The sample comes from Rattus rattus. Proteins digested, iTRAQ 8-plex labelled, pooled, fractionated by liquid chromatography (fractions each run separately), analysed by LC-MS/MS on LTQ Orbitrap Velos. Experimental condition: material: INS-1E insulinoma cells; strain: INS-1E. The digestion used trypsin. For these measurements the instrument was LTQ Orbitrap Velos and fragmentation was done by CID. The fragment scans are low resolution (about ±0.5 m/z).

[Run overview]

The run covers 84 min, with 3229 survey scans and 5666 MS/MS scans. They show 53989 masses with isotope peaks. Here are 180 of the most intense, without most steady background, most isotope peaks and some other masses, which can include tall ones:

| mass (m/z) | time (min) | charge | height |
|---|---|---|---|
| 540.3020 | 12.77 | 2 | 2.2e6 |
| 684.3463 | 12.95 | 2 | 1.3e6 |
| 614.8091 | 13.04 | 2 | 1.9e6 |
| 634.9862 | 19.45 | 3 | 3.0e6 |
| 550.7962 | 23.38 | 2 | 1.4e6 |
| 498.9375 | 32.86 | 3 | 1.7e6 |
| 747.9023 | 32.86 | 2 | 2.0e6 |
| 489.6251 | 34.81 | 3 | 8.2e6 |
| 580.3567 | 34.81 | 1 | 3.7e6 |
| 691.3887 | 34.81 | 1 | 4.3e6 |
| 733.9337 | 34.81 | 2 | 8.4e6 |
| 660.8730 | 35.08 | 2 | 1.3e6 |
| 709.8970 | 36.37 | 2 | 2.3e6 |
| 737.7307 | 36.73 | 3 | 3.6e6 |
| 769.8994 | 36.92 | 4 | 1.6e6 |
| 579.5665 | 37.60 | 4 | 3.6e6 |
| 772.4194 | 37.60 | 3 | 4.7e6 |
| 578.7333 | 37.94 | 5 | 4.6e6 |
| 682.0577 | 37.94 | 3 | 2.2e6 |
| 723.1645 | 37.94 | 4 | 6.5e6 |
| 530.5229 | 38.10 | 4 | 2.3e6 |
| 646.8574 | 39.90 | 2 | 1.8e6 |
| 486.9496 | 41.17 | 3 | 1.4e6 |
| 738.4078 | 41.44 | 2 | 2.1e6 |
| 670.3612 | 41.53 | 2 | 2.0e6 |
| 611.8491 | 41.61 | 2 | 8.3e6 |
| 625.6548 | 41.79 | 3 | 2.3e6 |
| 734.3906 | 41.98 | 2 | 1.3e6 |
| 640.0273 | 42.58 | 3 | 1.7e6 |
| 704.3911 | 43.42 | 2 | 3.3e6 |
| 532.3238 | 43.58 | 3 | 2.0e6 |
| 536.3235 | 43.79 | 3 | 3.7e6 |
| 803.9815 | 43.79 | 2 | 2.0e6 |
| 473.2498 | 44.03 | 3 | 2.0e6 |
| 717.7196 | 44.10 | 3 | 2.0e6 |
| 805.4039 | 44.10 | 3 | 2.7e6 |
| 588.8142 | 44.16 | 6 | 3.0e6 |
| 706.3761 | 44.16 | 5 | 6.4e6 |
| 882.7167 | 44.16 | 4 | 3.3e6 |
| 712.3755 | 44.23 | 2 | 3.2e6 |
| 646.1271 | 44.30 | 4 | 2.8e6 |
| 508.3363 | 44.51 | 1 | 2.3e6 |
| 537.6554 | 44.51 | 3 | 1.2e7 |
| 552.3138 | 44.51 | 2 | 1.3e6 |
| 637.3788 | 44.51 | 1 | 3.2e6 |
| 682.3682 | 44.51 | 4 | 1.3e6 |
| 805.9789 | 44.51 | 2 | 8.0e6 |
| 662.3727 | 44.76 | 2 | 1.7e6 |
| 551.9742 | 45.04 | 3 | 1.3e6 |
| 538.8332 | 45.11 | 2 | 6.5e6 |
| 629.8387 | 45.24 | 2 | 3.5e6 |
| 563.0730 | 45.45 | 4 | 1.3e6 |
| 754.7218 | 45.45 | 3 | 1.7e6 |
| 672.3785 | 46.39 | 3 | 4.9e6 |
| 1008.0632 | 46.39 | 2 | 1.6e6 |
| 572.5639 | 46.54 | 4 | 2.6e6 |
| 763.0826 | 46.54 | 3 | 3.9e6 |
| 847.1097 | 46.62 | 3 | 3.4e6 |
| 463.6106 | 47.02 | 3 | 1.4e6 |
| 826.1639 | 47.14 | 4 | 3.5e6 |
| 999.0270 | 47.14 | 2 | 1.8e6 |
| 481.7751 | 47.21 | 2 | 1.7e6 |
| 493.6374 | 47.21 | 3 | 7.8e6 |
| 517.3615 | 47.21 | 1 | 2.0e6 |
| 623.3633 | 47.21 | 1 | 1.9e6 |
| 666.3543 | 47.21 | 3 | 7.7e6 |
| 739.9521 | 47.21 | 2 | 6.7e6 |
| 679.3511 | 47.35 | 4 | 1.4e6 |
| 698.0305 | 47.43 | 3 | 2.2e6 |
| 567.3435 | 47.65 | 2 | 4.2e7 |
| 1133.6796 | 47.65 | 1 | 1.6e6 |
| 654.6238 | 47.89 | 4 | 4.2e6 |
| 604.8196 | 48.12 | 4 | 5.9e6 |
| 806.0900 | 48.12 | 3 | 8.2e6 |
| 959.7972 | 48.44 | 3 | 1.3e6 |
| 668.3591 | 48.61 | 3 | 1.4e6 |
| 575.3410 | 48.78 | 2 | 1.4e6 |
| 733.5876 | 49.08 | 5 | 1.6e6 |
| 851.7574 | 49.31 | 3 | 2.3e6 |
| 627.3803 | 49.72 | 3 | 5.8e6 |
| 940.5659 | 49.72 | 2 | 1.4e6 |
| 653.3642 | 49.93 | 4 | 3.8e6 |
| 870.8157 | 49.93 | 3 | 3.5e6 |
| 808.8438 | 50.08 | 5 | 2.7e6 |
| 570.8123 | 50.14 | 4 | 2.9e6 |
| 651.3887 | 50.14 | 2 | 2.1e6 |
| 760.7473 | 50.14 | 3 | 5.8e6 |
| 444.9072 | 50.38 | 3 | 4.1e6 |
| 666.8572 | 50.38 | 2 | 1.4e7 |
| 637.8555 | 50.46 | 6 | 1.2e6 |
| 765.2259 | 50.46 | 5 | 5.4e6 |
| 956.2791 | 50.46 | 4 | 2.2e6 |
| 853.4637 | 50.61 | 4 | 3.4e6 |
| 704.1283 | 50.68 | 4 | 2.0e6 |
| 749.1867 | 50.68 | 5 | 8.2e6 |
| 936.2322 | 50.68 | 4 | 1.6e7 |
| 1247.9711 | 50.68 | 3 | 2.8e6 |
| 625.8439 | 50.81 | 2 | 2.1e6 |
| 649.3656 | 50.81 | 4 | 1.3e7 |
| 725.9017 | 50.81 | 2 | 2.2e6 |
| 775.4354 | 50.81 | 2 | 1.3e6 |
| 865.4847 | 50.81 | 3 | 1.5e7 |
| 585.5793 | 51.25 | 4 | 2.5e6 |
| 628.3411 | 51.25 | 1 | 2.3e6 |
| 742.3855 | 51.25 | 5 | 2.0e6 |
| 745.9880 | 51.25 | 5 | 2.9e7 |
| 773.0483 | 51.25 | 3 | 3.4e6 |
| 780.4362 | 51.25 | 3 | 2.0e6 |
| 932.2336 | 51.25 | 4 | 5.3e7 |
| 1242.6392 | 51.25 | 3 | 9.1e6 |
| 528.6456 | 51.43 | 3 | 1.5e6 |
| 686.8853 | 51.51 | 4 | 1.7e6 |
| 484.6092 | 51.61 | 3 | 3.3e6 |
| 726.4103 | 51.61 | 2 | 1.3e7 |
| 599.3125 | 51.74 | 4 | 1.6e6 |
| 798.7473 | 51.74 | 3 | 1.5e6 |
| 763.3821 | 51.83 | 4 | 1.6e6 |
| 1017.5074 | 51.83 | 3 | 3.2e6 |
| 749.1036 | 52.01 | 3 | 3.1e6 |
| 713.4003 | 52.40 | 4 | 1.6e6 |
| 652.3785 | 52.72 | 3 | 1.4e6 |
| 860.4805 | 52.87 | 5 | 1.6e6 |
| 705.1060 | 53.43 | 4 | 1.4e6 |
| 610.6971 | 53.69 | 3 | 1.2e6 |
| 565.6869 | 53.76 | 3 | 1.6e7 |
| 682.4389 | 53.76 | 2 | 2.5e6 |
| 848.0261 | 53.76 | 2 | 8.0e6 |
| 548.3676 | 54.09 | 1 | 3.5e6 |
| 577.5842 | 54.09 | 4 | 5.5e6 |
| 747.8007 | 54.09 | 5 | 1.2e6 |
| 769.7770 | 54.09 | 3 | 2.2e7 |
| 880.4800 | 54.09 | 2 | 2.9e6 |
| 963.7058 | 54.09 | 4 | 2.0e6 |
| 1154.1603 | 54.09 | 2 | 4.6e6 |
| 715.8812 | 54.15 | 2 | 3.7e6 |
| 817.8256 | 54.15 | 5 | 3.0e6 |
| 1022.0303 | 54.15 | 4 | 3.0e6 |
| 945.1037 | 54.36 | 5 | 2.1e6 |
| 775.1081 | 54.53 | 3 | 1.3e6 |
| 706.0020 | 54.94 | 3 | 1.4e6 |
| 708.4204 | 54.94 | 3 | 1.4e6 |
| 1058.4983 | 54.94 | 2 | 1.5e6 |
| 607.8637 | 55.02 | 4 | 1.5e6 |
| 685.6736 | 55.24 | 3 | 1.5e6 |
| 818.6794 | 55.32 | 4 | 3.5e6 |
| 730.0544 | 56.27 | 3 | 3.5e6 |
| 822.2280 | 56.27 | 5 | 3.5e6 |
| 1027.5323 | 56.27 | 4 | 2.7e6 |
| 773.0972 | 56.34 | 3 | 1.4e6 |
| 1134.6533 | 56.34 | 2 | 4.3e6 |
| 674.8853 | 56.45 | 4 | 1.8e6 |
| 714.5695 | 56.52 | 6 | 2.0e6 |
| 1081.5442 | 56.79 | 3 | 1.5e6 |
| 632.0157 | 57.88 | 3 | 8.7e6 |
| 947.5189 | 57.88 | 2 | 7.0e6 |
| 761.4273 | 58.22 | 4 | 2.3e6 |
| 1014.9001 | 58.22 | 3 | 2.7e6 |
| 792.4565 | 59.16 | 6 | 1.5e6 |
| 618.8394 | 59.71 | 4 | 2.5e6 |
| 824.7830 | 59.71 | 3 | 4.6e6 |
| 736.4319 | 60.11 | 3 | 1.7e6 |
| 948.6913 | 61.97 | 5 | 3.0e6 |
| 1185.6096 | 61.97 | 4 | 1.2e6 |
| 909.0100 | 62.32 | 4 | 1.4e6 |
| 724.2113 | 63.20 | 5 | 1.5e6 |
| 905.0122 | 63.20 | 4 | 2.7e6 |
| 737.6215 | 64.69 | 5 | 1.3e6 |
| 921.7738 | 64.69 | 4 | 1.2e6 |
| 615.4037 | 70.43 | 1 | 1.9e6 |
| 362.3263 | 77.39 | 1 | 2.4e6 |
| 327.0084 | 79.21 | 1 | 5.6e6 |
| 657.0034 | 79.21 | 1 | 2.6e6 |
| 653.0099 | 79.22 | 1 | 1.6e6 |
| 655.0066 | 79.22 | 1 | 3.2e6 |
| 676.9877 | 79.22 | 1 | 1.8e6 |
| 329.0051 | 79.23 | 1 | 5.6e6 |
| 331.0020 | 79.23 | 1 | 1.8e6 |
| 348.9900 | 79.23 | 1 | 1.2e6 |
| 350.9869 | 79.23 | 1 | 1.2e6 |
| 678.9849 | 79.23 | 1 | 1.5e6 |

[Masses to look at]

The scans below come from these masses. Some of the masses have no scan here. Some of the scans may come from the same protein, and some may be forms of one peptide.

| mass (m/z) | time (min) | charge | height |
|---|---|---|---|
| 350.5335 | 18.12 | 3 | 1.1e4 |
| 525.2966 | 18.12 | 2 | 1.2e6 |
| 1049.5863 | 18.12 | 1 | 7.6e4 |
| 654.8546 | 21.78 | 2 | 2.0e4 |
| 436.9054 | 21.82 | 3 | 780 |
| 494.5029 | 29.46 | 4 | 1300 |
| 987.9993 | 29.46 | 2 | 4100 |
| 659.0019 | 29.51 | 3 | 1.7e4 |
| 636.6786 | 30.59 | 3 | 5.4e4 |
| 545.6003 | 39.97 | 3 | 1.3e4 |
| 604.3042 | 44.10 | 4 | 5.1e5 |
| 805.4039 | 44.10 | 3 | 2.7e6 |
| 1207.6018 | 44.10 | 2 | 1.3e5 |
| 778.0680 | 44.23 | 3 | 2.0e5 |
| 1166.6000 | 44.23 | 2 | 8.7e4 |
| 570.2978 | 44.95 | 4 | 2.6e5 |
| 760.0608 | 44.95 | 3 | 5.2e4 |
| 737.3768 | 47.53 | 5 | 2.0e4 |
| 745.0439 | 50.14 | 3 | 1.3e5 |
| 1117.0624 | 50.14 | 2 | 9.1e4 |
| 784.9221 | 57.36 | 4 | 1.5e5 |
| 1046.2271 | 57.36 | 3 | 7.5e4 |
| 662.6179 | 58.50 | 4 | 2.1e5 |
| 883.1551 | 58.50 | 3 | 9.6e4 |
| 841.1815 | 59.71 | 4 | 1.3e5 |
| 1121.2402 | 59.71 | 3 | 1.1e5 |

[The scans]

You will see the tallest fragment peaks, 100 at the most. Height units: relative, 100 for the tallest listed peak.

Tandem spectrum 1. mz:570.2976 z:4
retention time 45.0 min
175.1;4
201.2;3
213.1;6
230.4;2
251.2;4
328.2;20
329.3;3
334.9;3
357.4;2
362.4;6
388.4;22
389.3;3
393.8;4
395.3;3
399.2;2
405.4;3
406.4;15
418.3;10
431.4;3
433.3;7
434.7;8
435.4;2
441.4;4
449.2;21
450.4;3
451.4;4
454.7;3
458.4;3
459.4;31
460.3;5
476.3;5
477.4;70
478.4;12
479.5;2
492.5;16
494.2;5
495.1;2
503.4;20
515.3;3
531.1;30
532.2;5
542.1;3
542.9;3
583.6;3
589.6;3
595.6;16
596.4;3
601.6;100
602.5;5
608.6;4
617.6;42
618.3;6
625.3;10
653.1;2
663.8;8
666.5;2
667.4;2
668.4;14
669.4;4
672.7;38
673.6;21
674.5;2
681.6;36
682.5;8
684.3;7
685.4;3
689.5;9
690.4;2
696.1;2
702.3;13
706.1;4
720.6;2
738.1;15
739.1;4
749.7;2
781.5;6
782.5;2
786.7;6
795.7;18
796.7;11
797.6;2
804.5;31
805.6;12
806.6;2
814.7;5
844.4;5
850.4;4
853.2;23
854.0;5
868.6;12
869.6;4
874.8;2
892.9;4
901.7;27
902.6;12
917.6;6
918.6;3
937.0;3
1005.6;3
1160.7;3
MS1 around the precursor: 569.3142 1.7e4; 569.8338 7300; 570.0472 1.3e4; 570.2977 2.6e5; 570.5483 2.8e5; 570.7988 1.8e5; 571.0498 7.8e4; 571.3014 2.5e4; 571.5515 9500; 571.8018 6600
Candidate: [+304.2054]-TAPDDLQDLHSLHLQDR 99%
From: Calpain-5 (Capn5, Q8R4C0, Rattus norvegicus)
Peak identities:
y1 175.1
b1 406.4
y3 418.3
b2-18 or b6^2 459.4
b2 477.4
b2 isotope 478.4
y12^3 492.5
y8^2 503.4
y13^3 or y4 531.1
y15^3 601.6
y10^2 617.6
y16^3 625.3
y5 668.4
y5 isotope 669.4
y11^2 681.6
b4 689.5
b4 isotope 690.4
b16^3 702.3
y12^2 738.1
y6 781.5
y6 isotope 782.5
y13^2 795.7
b5 804.5
b5 isotope 805.6
y14^2 853.2
y7 868.6
y7 isotope 869.6
y15^2 901.7
b6 917.6
b6 isotope 918.6
y8 1005.6
b8 1160.7

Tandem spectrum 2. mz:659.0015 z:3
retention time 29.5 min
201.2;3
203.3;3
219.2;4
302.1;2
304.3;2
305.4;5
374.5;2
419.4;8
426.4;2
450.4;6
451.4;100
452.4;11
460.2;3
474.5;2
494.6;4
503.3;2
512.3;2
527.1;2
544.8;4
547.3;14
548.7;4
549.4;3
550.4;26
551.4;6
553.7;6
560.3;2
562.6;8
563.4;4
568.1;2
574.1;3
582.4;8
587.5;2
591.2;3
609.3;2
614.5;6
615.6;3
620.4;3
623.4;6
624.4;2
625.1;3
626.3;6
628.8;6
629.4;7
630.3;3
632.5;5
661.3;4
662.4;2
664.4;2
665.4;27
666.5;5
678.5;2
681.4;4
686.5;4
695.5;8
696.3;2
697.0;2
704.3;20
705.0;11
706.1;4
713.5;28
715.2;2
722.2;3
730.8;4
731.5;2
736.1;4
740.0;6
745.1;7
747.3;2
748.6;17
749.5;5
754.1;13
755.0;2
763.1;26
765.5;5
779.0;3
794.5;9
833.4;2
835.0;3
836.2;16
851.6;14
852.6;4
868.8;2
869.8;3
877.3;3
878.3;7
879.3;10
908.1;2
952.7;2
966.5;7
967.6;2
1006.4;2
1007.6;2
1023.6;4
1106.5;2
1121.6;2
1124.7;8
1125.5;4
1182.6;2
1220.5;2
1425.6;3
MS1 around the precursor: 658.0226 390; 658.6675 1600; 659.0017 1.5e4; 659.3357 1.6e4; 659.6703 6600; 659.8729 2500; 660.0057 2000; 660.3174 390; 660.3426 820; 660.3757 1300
Candidate: [+304.2054]-NQNSW[+31.9898]GTGEDVK[+304.2054] 90%
From: Lamin-B1 (Lmnb1, P70615, Rattus norvegicus)
Peak identities:
b1 419.4
y1 451.4
y1 isotope 452.4
b6^2 512.3
b2 547.3
y2 550.4
y2 isotope 551.4
y8^2 614.5
b3 661.3
y3 665.4
y3 isotope 666.5
b10-18^2 704.3
b10^2 713.5
b4 748.6
b4 isotope 749.5
b11-18^2 754.1
b11^2 763.1
y11^2 779.0
y4 794.5
y5 851.6
y5 isotope 852.6
y6 952.7
b5 966.5
b5 isotope 967.6
b6 1023.6
b7 1124.7
b7 isotope 1125.5
b10 1425.6

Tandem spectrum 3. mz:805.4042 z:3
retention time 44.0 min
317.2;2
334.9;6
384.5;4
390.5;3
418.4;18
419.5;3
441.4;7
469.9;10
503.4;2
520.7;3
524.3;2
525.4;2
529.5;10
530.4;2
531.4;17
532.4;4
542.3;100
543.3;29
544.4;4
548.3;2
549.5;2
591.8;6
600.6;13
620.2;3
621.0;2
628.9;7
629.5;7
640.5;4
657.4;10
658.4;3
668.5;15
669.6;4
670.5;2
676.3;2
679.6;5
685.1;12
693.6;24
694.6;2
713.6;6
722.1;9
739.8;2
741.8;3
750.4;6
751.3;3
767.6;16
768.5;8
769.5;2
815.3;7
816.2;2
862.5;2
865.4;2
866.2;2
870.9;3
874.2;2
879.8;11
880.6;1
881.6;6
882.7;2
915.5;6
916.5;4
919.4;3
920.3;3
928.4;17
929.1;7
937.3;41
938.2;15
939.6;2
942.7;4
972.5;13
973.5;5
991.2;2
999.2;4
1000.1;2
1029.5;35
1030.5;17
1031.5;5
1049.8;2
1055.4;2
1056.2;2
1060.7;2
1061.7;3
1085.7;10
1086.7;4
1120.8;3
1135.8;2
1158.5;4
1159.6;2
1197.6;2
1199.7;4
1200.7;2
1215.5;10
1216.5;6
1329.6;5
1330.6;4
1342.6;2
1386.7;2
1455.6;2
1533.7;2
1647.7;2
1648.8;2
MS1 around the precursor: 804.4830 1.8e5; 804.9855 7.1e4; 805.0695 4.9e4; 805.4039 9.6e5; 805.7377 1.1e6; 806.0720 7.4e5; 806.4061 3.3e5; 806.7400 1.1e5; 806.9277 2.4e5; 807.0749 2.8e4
Candidate: [+304.2054]-ILHVNGFNGEGGEEDPQAAR 99%
From: Guanine nucleotide-binding protein G(s) subunit alpha isoforms short (Gnas, P63095, Rattus norvegicus)
Peak identities:
y3 317.2
b3^2 334.9
b1 418.4
b1 isotope 419.5
b5^2 441.4
b6^2 469.9
y5-18 524.3
b2 531.4
b2 isotope 532.4
y5 542.3
b8^2 600.6
a3 640.5
y6 657.4
y6 isotope 658.4
b3 668.5
b3 isotope 669.6
b10^2 693.6
b11^2 722.1
b4 or y15^2 767.6
b14^2 879.8
b5 881.6
b5 isotope 882.7
y8 915.5
y8 isotope 916.5
b15-18^2 or b15-17^2 928.4
b15^2 937.3
y9 972.5
y9 isotope 973.5
y19^2 999.2
y10 1029.5
y10 isotope 1030.5
b17^2 1049.8
b7 1085.7
b7 isotope 1086.7
b19^2 1120.8
y11 1158.5
y11 isotope 1159.6
b8 1199.7
b8 isotope 1200.7
y12 1215.5
y12 isotope 1216.5
y13 1329.6
y13 isotope 1330.6
y15 1533.7
y16 1647.7
y16 isotope 1648.8

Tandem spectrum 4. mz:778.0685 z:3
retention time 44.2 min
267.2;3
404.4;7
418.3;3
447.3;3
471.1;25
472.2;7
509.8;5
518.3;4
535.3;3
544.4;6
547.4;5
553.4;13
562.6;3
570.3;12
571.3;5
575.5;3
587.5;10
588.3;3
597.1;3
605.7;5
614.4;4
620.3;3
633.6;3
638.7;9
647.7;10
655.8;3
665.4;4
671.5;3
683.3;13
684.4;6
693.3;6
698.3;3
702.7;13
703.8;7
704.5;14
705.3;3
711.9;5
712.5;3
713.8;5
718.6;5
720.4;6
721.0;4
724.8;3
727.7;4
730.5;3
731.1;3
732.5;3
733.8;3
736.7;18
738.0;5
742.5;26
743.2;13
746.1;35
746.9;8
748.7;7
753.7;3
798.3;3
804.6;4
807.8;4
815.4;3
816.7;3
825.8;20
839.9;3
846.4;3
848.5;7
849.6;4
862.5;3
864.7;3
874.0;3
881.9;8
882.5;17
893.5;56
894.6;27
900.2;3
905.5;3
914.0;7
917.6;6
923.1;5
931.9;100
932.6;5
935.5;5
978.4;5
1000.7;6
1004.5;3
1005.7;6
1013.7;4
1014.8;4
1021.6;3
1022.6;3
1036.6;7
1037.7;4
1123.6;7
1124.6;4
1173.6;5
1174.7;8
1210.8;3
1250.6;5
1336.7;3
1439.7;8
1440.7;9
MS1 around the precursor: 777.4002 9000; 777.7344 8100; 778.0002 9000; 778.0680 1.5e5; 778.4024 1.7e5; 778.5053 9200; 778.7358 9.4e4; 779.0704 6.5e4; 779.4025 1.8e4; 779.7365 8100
Candidate: [+304.2054]-VNSVGSSTSSTQPLLVHEDA 99%
From: Mast/stem cell growth factor receptor (Kit, Q63116, Rattus norvegicus)
Peak identities:
b1 404.4
y4 471.1
y4 isotope 472.2
b2 518.3
y5 570.3
y5 isotope 571.3
b3-18 587.5
b3-18 isotope 588.3
b11-18^2 647.7
y6 683.3
y6 isotope 684.4
b4 704.5
b12^2 720.4
b14^2 825.8
b6 848.5
b6 isotope 849.6
y8 893.5
y8 isotope 894.6
b7-18 917.6
b16^2 931.9
b7 935.5
y9-17 1004.5
y9 1021.6
b8 1036.6
b8 isotope 1037.7
b9 1123.6
b9 isotope 1124.6
b10 1210.8
b12 1439.7

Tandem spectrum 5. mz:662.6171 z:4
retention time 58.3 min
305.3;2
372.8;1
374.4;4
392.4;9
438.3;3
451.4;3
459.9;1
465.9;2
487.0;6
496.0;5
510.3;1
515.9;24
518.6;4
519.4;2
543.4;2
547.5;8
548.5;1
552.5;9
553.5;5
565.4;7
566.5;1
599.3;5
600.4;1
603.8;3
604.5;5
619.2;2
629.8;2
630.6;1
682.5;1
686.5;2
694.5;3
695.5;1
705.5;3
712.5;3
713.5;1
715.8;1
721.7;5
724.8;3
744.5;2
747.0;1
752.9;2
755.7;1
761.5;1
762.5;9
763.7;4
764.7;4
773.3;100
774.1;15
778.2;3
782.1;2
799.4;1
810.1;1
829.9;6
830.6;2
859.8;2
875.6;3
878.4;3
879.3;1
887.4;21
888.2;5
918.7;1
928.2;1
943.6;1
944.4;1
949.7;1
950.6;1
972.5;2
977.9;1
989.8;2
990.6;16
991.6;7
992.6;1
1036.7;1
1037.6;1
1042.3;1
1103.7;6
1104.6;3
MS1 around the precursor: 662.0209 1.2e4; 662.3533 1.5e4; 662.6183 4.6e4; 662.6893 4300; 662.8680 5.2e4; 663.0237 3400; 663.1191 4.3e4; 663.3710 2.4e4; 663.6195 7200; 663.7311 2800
Candidate: [+304.2054]-SPDTGLDLPQLLYHVENK[+304.2054] 99%
From: inositol-1,4-bisphosphate 1-phosphatase (Inpp1, A0ABK0LV86, Rattus norvegicus)
Peak identities:
b1 392.4
y1 451.4
y5^2 465.9
y10^3 515.9
y6^2 or y2-18 547.5
b8^2 552.5
y2 565.4
y2 isotope 566.5
b3 604.5
y3 694.5
y3 isotope 695.5
b4 705.5
b11-18^2 712.5
b11^2 721.7
y9^2 724.8
b5 762.5
b5 isotope 763.7
y10^2 773.3
b12^2 778.2
b6 875.6
y12^2 887.4
b7 990.6
b7 isotope 991.6
b8 1103.7
b8 isotope 1104.6

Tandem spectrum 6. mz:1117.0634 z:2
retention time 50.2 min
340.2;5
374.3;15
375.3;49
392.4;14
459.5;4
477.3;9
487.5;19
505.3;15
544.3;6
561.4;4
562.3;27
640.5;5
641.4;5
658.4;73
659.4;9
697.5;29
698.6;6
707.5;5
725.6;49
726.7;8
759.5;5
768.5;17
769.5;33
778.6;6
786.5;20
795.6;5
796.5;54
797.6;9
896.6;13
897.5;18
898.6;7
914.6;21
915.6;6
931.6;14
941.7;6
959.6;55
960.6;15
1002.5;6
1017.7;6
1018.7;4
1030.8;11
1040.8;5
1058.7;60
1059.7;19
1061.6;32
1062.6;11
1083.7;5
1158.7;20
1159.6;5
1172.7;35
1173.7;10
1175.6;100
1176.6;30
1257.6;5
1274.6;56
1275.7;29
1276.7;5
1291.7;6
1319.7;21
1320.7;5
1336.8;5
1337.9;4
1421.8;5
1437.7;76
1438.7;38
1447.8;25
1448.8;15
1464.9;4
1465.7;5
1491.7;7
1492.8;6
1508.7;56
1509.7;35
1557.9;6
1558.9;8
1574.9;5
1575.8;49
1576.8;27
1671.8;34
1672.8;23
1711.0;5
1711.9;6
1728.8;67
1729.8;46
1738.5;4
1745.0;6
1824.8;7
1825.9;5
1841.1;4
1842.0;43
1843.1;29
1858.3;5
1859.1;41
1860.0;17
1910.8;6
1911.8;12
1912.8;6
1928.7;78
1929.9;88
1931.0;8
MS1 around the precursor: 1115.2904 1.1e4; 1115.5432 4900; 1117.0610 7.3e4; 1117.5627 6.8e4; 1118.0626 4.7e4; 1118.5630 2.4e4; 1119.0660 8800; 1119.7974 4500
Candidate: [+304.2054]-SLGYAYVNFQQPADAER 99%
From: Polyadenylate-binding protein 1 (Pabpc1, Q9EPH8, Rattus norvegicus)
Peak identities:
y3 375.3
b1 392.4
a2 477.3
b2-18 487.5
b2 505.3
y5 561.4
b3 562.3
y6-18 640.5
y6-17 641.4
y6 658.4
y6 isotope 659.4
a4 697.5
b4-18 707.5
b4 725.6
b4 isotope 726.7
y7-18 or a5 768.5
b5-18 778.6
y7 786.5
b5 796.5
b5 isotope 797.6
y8-17 897.5
y8-17 isotope 898.6
y8 914.6
y8 isotope 915.6
a6 931.6
b6 959.6
b6 isotope 960.6
a7 1030.8
b7 1058.7
b7 isotope 1059.7
y9 1061.6
y9 isotope 1062.6
b8 1172.7
b8 isotope 1173.7
y10 1175.6
y10 isotope 1176.6
y11-17 1257.6
y11 1274.6
y11 isotope 1275.7
a9 1291.7
b9 1319.7
b9 isotope 1320.7
y12 1437.7
y12 isotope 1438.7
b10 1447.8
b10 isotope 1448.8
y13-17 1491.7
y13-17 isotope 1492.8
y13 1508.7
y13 isotope 1509.7
b11-18 1557.9
b11-17 1558.9
b11 1575.8
b11 isotope 1576.8
y14 1671.8
y14 isotope 1672.8
y15-18 1711.0
y15-17 1711.9
y15 1728.8
y15 isotope 1729.8
b14-18 1841.1
y16 1842.0
y16 isotope 1843.1
b14 1859.1
b14 isotope 1860.0

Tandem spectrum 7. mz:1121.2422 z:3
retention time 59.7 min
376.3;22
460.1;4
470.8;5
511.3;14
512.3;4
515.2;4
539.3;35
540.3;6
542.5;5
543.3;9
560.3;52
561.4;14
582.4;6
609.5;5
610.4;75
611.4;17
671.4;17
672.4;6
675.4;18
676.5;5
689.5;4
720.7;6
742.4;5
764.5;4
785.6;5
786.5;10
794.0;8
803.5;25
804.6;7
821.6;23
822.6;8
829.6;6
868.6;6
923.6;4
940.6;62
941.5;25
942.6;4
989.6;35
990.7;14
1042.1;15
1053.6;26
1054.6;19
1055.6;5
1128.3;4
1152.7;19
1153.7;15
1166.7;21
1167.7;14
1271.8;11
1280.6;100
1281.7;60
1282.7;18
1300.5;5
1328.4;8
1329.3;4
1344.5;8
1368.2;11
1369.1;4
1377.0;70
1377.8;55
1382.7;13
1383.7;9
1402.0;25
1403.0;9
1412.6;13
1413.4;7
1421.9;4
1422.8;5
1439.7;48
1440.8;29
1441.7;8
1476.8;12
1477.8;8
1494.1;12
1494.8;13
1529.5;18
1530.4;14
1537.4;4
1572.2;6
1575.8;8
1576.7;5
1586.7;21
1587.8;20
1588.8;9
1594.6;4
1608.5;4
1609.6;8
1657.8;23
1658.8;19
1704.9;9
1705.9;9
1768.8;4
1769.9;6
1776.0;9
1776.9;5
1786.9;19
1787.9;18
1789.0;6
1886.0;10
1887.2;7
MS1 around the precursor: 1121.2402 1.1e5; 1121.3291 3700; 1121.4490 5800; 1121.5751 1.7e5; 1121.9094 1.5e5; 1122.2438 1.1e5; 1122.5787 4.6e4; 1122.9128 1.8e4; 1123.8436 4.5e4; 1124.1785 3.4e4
Candidate: [+304.2054]-AYAPGGPAYQPVVEAFGTDILHQDGTINR 99%
From: Bifunctional coenzyme A synthase (Coasy, Q5XIA5, Rattus norvegicus)
Peak identities:
b1 376.3
y8^2 470.8
a2 511.3
b2 539.3
b2 isotope 540.3
y5-17 543.3
y5 560.3
y5 isotope 561.4
a3 582.4
b3 610.4
b3 isotope 611.4
y6 675.4
y6 isotope 676.5
b5 764.5
y14^2 794.0
y7 or b6-18 803.5
b6 821.6
b6 isotope 822.6
y15^2 829.6
y8 940.6
y8 isotope 941.5
b8 989.6
y9 1053.6
y9 isotope 1054.6
b9 1152.7
b9 isotope 1153.7
y10 1166.7
y10 isotope 1167.7
b22^2 or b10 1280.6
y11 1281.7
y11 isotope 1282.7
y25^2 1328.4
b23^2 1344.5
y26^2 1377.0
y12 1382.7
y12 isotope 1383.7
b24^2 1402.0
y27^2 1412.6
y13-17 1422.8
y13 1439.7
y13 isotope 1440.8
b12 1476.8
b12 isotope 1477.8
y28^2 1494.1
b27^2 1537.4
b13 1575.8
b13 isotope 1576.7
y14 1586.7
y14 isotope 1587.8
b28^2 1594.6
y15 1657.8
y15 isotope 1658.8
b14 1704.9
b14 isotope 1705.9
y16-17 1769.9
b15 1776.0
b15 isotope 1776.9
y16 1786.9
y16 isotope 1787.9
y17 1886.0
y17 isotope 1887.2

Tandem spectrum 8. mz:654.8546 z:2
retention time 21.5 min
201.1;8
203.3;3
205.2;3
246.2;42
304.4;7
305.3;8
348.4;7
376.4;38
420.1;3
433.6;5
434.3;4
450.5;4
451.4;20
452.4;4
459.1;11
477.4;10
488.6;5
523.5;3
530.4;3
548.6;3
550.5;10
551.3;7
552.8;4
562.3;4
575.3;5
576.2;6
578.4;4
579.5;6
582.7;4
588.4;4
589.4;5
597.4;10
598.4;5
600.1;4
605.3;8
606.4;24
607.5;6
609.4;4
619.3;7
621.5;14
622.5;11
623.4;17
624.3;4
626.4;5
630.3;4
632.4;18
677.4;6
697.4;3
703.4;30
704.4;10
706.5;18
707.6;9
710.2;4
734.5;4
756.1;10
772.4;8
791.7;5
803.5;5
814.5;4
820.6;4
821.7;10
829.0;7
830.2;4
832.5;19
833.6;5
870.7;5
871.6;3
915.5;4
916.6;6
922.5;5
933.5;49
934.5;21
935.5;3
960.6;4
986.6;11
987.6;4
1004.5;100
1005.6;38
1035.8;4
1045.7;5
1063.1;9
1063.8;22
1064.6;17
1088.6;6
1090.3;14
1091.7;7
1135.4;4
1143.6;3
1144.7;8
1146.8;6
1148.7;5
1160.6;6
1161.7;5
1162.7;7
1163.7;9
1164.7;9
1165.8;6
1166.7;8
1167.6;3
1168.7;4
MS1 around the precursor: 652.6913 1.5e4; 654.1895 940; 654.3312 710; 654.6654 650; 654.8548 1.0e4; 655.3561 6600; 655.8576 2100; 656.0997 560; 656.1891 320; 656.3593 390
Candidate: [+304.2054]-ATEAGSLEAR 99%
From: Rho guanine nucleotide exchange factor 2 (Arhgef2, Q5FVC2, Rattus norvegicus)
Peak identities:
y2 246.2
b1 376.4
b2 477.4
y5 575.3
a3 578.4
b3-18 588.4
b3 606.4
b3 isotope 607.5
y6 632.4
b4 677.4
y7 703.4
y7 isotope 704.4
a5 706.5
b5 734.5
b6-18 803.5
y8-18 814.5
y8 832.5
y8 isotope 833.6
y9-18 915.5
y9 933.5
b8-18 1045.7

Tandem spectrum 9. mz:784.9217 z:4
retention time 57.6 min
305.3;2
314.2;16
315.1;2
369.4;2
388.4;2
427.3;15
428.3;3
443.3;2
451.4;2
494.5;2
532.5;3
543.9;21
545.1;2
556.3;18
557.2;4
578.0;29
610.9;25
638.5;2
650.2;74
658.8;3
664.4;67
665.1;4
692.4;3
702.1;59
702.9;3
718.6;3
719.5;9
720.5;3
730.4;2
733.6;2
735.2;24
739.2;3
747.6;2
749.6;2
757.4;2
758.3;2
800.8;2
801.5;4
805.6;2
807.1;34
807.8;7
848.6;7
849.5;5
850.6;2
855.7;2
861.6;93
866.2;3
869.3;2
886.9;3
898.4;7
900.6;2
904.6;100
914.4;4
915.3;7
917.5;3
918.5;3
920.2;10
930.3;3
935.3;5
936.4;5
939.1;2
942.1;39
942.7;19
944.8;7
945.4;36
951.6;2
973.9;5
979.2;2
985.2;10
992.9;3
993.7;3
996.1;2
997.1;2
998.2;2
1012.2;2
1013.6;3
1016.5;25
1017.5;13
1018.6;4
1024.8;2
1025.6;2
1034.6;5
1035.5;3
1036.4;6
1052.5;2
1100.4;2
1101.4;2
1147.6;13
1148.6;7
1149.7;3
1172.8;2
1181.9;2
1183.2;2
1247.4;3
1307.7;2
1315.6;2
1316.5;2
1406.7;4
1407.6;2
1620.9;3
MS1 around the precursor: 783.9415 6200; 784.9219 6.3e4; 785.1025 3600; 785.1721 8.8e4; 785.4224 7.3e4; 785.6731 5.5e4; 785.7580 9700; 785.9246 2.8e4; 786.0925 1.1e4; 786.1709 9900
Candidate: [+42.0106]-AAELEYESVLC[+57.0215]VK[+304.2054]PDVSVYRIPPR 99%
From: Adaptin ear-binding coat-associated protein 1 (Necap1, P69682, Rattus norvegicus)
Peak identities:
b3 314.2
b4 427.3
b4 isotope 428.3
y9^2 543.9
b5 556.3
b5 isotope 557.2
y12^3 578.0
y13^3 610.9
y5 638.5
y11^2 650.2
y14^3 664.4
y15^3 702.1
b6 719.5
b6 isotope 720.5
y16^3 735.2
y6 801.5
y18^3 807.1
y19^3 861.6
y12^2 866.2
y7 900.6
y20^3 904.6
b8-18 917.5
b13^2 920.2
y21^3 942.1
y22^3 985.2
b9-18 1016.5
b9-18 isotope 1017.5
b9 1034.6
b9 isotope 1035.5
b10 1147.6
b10 isotope 1148.6
b11 1307.7
b12 1406.7
b12 isotope 1407.6

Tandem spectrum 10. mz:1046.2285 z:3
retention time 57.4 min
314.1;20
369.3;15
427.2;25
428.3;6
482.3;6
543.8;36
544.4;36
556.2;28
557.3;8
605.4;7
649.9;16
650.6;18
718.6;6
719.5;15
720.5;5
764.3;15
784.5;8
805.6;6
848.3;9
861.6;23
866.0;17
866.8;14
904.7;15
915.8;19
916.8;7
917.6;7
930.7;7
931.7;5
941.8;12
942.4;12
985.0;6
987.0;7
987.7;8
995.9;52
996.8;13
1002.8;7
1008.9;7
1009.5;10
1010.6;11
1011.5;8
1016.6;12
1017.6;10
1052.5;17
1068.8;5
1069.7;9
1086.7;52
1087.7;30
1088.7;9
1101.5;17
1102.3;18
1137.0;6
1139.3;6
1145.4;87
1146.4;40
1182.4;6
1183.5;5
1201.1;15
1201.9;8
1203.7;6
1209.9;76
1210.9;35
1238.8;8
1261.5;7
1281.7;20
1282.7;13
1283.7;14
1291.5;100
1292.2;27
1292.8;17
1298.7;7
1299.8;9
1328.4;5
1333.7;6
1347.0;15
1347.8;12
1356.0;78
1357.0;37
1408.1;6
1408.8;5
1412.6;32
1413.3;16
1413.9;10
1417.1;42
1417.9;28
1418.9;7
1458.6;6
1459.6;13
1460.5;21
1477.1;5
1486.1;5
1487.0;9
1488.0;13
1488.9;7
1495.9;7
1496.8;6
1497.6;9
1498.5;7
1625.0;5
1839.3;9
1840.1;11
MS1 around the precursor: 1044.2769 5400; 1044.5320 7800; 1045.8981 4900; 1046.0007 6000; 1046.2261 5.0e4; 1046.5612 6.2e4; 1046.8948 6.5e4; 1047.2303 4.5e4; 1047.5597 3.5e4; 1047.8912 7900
The same neutral mass as scan 9, in a different charge state and at about the same time. The peaks in common include scan 9's b3, b4, b5, b6, y9^2, y11^2, y12^2 and y22^3.
Candidate: [+42.0106]-AAELEYESVLC[+57.0215]VK[+304.2054]PDVSVYRIPPR 99%
From: Adaptin ear-binding coat-associated protein 1 (Necap1, P69682, Rattus norvegicus)
Peak identities:
b3 314.1
y3 369.3
b4 427.2
b4 isotope 428.3
y4 482.3
y9^2 543.8
b5 556.2
b5 isotope 557.3
y11^2 649.9
b6 719.5
b6 isotope 720.5
y6-17 784.5
b7 848.3
y12^2 866.0
y13^2 915.8
y22^3 985.0
y8 987.7
y14^2 995.9
y23^3 1008.9
y15^2 1052.5
y9-18 1068.8
y9-17 1069.7
y9 1086.7
y9 isotope 1087.7
y16^2 1101.5
y17^2 1145.4
y18^2 1209.9
y11-17 1281.7
y11-17 isotope 1282.7
y19^2 1291.5
y11 1298.7
b20^2 1328.4
y20-18^2 1347.0
y20^2 1356.0
y21^2 1412.6
y22^2 1477.1

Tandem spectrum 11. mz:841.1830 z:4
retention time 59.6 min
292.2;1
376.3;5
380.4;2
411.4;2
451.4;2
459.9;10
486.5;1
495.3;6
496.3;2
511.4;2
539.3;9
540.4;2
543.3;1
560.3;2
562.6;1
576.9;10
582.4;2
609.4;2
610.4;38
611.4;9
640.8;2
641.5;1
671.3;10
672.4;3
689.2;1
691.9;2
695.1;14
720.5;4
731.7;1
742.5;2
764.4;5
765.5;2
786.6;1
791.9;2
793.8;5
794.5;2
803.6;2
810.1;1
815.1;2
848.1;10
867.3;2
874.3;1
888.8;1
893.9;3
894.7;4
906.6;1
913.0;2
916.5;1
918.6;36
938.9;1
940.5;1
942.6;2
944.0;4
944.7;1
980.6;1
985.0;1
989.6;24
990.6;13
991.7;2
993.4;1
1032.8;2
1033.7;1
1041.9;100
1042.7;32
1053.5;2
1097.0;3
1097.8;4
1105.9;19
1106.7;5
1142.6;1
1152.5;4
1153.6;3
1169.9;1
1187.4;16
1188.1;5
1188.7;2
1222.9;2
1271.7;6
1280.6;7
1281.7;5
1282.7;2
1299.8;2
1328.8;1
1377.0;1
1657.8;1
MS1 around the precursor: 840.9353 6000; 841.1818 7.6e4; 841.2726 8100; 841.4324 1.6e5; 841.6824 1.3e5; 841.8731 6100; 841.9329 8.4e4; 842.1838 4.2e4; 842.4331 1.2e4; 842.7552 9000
The same neutral mass as scan 7, at another charge and at about the same time. The peaks in common include scan 7's b2, b3, b5, b8, b9, y5, y9 and y14^2.
Candidate: [+304.2054]-AYAPGGPAYQPVVEAFGTDILHQDGTINR 99%
From: Bifunctional coenzyme A synthase (Coasy, Q5XIA5, Rattus norvegicus)
Peak identities:
b1 376.3
b6^2 411.4
b7^2 459.9
b8^2 495.3
b2 539.3
b2 isotope 540.4
y5 560.3
b9^2 576.9
a3 582.4
b3 610.4
b3 isotope 611.4
y19^3 695.1
y13^2 720.5
b5 764.4
b5 isotope 765.5
y14^2 793.8
y23^3 848.1
y16^2 893.9
b7 918.6
y17^2 944.0
b8 989.6
y19^2 1041.9
y9 1053.5
y20^2 1105.9
b9 1152.5
b9 isotope 1153.6
y21^2 1187.4
y22^2 1222.9
b10 1280.6

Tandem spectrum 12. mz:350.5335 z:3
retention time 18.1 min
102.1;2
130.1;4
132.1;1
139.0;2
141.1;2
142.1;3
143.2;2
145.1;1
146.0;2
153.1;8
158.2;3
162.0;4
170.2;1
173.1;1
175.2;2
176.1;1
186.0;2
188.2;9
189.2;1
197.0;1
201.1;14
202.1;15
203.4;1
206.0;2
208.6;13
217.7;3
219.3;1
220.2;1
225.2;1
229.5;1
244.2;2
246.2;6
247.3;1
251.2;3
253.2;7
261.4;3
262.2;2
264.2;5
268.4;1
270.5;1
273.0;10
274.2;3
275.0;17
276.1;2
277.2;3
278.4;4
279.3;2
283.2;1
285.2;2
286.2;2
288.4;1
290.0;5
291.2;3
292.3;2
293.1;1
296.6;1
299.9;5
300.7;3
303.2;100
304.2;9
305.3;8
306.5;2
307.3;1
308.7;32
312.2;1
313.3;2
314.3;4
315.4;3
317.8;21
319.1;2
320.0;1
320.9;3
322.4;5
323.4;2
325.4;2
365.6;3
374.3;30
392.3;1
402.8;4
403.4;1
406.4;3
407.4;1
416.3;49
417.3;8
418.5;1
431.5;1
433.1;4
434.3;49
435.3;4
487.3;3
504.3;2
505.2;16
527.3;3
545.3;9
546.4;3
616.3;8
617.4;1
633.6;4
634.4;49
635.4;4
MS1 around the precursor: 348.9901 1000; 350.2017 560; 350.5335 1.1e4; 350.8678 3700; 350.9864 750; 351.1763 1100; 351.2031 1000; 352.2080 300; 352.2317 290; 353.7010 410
Candidate: [+304.2054]-EAELGAR 99%
From: Polyadenylate-binding protein 1 (Pabpc1, Q9EPH8, Rattus norvegicus)
Peak identities:
y1 175.2
y4^2 208.6
y2 246.2
y5^2 273.0
y3-17 286.2
y3 303.2
y6^2 308.7
b3^2 317.8
b4^2 374.3
y4 416.3
y4 isotope 417.3
b1 434.3
b1 isotope 435.3
b2-18 487.3
b2 505.2
y5 545.3
y5 isotope 546.4
y6 616.3
y6 isotope 617.4
b3 634.4
b3 isotope 635.4

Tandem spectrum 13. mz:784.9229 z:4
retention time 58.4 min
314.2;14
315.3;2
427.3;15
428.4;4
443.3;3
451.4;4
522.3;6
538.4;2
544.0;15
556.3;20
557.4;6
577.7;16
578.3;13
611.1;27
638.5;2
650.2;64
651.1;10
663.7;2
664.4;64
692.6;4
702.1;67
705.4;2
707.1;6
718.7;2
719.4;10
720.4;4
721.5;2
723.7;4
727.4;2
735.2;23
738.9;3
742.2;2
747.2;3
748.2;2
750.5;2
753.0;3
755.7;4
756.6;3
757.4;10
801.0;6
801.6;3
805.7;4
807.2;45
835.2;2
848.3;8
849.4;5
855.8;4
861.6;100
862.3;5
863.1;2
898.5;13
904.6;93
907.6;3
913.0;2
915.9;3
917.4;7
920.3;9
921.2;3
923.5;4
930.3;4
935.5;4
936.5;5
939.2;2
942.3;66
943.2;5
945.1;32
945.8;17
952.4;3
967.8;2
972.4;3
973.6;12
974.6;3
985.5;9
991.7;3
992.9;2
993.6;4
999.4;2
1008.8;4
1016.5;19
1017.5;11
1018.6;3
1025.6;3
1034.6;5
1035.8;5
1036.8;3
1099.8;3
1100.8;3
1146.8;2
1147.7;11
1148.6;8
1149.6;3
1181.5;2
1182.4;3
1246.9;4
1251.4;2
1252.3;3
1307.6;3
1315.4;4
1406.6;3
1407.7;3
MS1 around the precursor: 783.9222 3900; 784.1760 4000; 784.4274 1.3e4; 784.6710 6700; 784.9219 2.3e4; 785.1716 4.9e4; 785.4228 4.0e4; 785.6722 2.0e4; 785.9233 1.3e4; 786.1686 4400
Same neutral mass as scan 10, in a different charge state. Shared peaks include that scan's b3, b4, b5, b6, b7, y9^2 and y11^2.
Candidate: [+42.0106]-AAELEYESVLC[+57.0215]VK[+304.2054]PDVSVYRIPPR 99%
From: Adaptin ear-binding coat-associated protein 1 (Necap1, P69682, Rattus norvegicus)
Peak identities:
b3 314.2
b4 427.3
b4 isotope 428.4
y9^2 544.0
b5 556.3
b5 isotope 557.4
y13^3 611.1
y5 638.5
y11^2 650.2
y14^3 664.4
y15^3 702.1
b6 719.4
b6 isotope 720.4
y16^3 735.2
y6 801.6
y18^3 807.2
b7 848.3
b7 isotope 849.4
y19^3 861.6
y20-18^3 or y20-17^3 898.5
y20^3 904.6
b8-18 917.4
b13^2 920.3
b8 935.5
y21^3 942.3
b9-18 1016.5
b9-18 isotope 1017.5
b9 1034.6
b10 1147.7
b10 isotope 1148.6
b12 1406.6
b12 isotope 1407.7

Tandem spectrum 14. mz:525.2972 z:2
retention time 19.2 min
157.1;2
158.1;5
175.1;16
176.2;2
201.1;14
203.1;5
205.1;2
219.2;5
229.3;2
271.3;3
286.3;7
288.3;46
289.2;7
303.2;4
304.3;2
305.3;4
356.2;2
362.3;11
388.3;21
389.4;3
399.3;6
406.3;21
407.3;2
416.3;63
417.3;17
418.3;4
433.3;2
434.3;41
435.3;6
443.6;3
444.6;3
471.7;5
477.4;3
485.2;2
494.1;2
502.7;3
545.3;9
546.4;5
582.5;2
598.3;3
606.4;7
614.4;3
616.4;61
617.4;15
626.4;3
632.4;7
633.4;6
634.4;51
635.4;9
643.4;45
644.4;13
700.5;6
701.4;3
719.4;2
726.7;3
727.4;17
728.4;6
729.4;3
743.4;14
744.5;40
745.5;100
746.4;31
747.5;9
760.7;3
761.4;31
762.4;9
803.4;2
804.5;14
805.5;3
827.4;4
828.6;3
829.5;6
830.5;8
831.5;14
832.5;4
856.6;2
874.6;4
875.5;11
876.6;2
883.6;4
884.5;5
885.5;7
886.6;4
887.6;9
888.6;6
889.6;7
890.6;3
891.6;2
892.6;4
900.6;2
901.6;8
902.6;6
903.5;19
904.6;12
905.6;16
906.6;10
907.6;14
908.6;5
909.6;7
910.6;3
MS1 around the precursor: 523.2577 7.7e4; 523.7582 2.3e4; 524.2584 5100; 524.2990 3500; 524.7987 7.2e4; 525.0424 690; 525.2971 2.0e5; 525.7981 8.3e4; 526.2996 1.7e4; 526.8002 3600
The same neutral mass as scan 12, in a different charge state. The peaks in common include that scan's b1, b3, y1, y3, y4, y5 and y6.
Candidate: [+304.2054]-EAELGAR 98%
From: Polyadenylate-binding protein 1 (Pabpc1, Q9EPH8, Rattus norvegicus)
Peak identities:
y1-18 157.1
y1 175.1
y3 303.2
y4-17 399.3
a1 406.3
y4 416.3
y4 isotope 417.3
b1 434.3
b1 isotope 435.3
a2 477.4
y5 545.3
a3 606.4
y6 616.4
y6 isotope 617.4
b3 634.4
b3 isotope 635.4
b4 747.5
b5 804.5
b5 isotope 805.5
b6 875.5
b6 isotope 876.6

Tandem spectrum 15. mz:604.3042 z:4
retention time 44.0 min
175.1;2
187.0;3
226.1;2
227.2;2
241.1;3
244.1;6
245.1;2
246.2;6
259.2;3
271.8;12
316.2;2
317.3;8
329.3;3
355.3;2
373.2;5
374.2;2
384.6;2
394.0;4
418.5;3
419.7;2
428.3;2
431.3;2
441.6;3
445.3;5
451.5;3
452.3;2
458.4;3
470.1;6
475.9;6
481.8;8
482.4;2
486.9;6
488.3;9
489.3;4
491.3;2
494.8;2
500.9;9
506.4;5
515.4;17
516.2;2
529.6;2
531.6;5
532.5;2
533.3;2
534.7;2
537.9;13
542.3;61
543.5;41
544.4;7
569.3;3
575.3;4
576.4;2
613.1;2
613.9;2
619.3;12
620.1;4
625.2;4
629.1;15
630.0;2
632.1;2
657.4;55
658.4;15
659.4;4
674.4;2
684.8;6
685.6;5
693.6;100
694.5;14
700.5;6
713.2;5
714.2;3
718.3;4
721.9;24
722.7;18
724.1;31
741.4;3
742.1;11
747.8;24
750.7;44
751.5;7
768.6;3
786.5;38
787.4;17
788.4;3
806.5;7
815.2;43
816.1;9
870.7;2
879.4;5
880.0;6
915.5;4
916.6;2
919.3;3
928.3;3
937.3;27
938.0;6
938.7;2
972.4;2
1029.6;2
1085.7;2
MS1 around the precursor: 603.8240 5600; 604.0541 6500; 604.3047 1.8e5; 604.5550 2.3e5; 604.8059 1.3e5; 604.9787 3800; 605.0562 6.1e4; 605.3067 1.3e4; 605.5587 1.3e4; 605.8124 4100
Same neutral mass as scan 3, in a different charge state and at about the same time. The peaks in common include scan 3's b11^2, b15^2, y3, y5, y6, y8, y9 and y10.
Candidate: [+304.2054]-ILHVNGFNGEGGEEDPQAAR 99%
From: Guanine nucleotide-binding protein G(s) subunit alpha isoforms short (Gnas, P63095, Rattus norvegicus)
Peak identities:
y1 175.1
y2 246.2
y5^2 271.8
y3 317.3
b1 418.5
y4 445.3
y10^2 515.4
y5 542.3
b9^2 or y18^3 629.1
y6 657.4
y6 isotope 658.4
b10^2 693.6
b11^2 721.9
b12^2 750.7
y7 786.5
y7 isotope 787.4
b13^2 815.2
y8 915.5
y8 isotope 916.6
b15^2 937.3
b6 938.7
y9 972.4
y10 1029.6
b7 1085.7

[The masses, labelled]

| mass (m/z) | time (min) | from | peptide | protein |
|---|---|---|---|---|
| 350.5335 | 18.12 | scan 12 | [+304.2054]-EAELGAR | Pabpc1 |
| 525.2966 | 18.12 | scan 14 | [+304.2054]-EAELGAR | Pabpc1 |
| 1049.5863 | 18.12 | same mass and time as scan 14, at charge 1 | [+304.2054]-EAELGAR | Pabpc1 |
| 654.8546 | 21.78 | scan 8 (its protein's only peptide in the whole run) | [+304.2054]-ATEAGSLEAR | Arhgef2 (rests on one peptide) |
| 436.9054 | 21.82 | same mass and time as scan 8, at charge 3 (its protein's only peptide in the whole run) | [+304.2054]-ATEAGSLEAR | Arhgef2 (rests on one peptide) |
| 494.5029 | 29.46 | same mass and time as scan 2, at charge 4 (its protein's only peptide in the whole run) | [+304.2054]-NQNSW[+31.9898]GTGEDVK[+304.2054] | Lmnb1 (rests on one peptide) |
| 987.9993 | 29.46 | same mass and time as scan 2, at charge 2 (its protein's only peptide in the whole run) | [+304.2054]-NQNSW[+31.9898]GTGEDVK[+304.2054] | Lmnb1 (rests on one peptide) |
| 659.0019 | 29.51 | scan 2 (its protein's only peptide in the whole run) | [+304.2054]-NQNSW[+31.9898]GTGEDVK[+304.2054] | Lmnb1 (rests on one peptide) |
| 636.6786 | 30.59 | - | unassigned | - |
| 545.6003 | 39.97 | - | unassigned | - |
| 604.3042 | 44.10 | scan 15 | [+304.2054]-ILHVNGFNGEGGEEDPQAAR | Gnas |
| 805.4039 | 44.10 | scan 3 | [+304.2054]-ILHVNGFNGEGGEEDPQAAR | Gnas |
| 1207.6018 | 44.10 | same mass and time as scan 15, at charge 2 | [+304.2054]-ILHVNGFNGEGGEEDPQAAR | Gnas |
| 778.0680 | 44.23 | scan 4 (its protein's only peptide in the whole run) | [+304.2054]-VNSVGSSTSSTQPLLVHEDA | Kit (rests on one peptide) |
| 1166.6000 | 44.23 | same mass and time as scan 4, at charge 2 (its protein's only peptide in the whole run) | [+304.2054]-VNSVGSSTSSTQPLLVHEDA | Kit (rests on one peptide) |
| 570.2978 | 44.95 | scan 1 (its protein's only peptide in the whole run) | [+304.2054]-TAPDDLQDLHSLHLQDR | Capn5 (rests on one peptide) |
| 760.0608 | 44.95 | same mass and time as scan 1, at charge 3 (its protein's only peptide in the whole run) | [+304.2054]-TAPDDLQDLHSLHLQDR | Capn5 (rests on one peptide) |
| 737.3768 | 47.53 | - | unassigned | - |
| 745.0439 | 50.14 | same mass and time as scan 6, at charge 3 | [+304.2054]-SLGYAYVNFQQPADAER | Pabpc1 |
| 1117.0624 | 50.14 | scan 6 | [+304.2054]-SLGYAYVNFQQPADAER | Pabpc1 |
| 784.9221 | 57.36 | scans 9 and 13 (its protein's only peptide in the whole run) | [+42.0106]-AAELEYESVLC[+57.0215]VK[+304.2054]PDVSVYRIPPR | Necap1 (rests on one peptide) |
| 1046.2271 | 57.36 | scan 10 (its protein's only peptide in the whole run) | [+42.0106]-AAELEYESVLC[+57.0215]VK[+304.2054]PDVSVYRIPPR | Necap1 (rests on one peptide) |
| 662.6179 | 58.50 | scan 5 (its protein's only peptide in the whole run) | [+304.2054]-SPDTGLDLPQLLYHVENK[+304.2054] | Inpp1 (rests on one peptide) |
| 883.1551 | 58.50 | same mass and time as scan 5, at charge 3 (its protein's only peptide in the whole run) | [+304.2054]-SPDTGLDLPQLLYHVENK[+304.2054] | Inpp1 (rests on one peptide) |
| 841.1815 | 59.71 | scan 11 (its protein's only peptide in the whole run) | [+304.2054]-AYAPGGPAYQPVVEAFGTDILHQDGTINR | Coasy (rests on one peptide) |
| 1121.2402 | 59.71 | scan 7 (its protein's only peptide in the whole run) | [+304.2054]-AYAPGGPAYQPVVEAFGTDILHQDGTINR | Coasy (rests on one peptide) |

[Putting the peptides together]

- Scans 6, 12 and 14: 2 peptides of Polyadenylate-binding protein 1 (Pabpc1, Q9EPH8, Rattus norvegicus). These scans cover residues 51-67 and 180-186 of its 636 residues.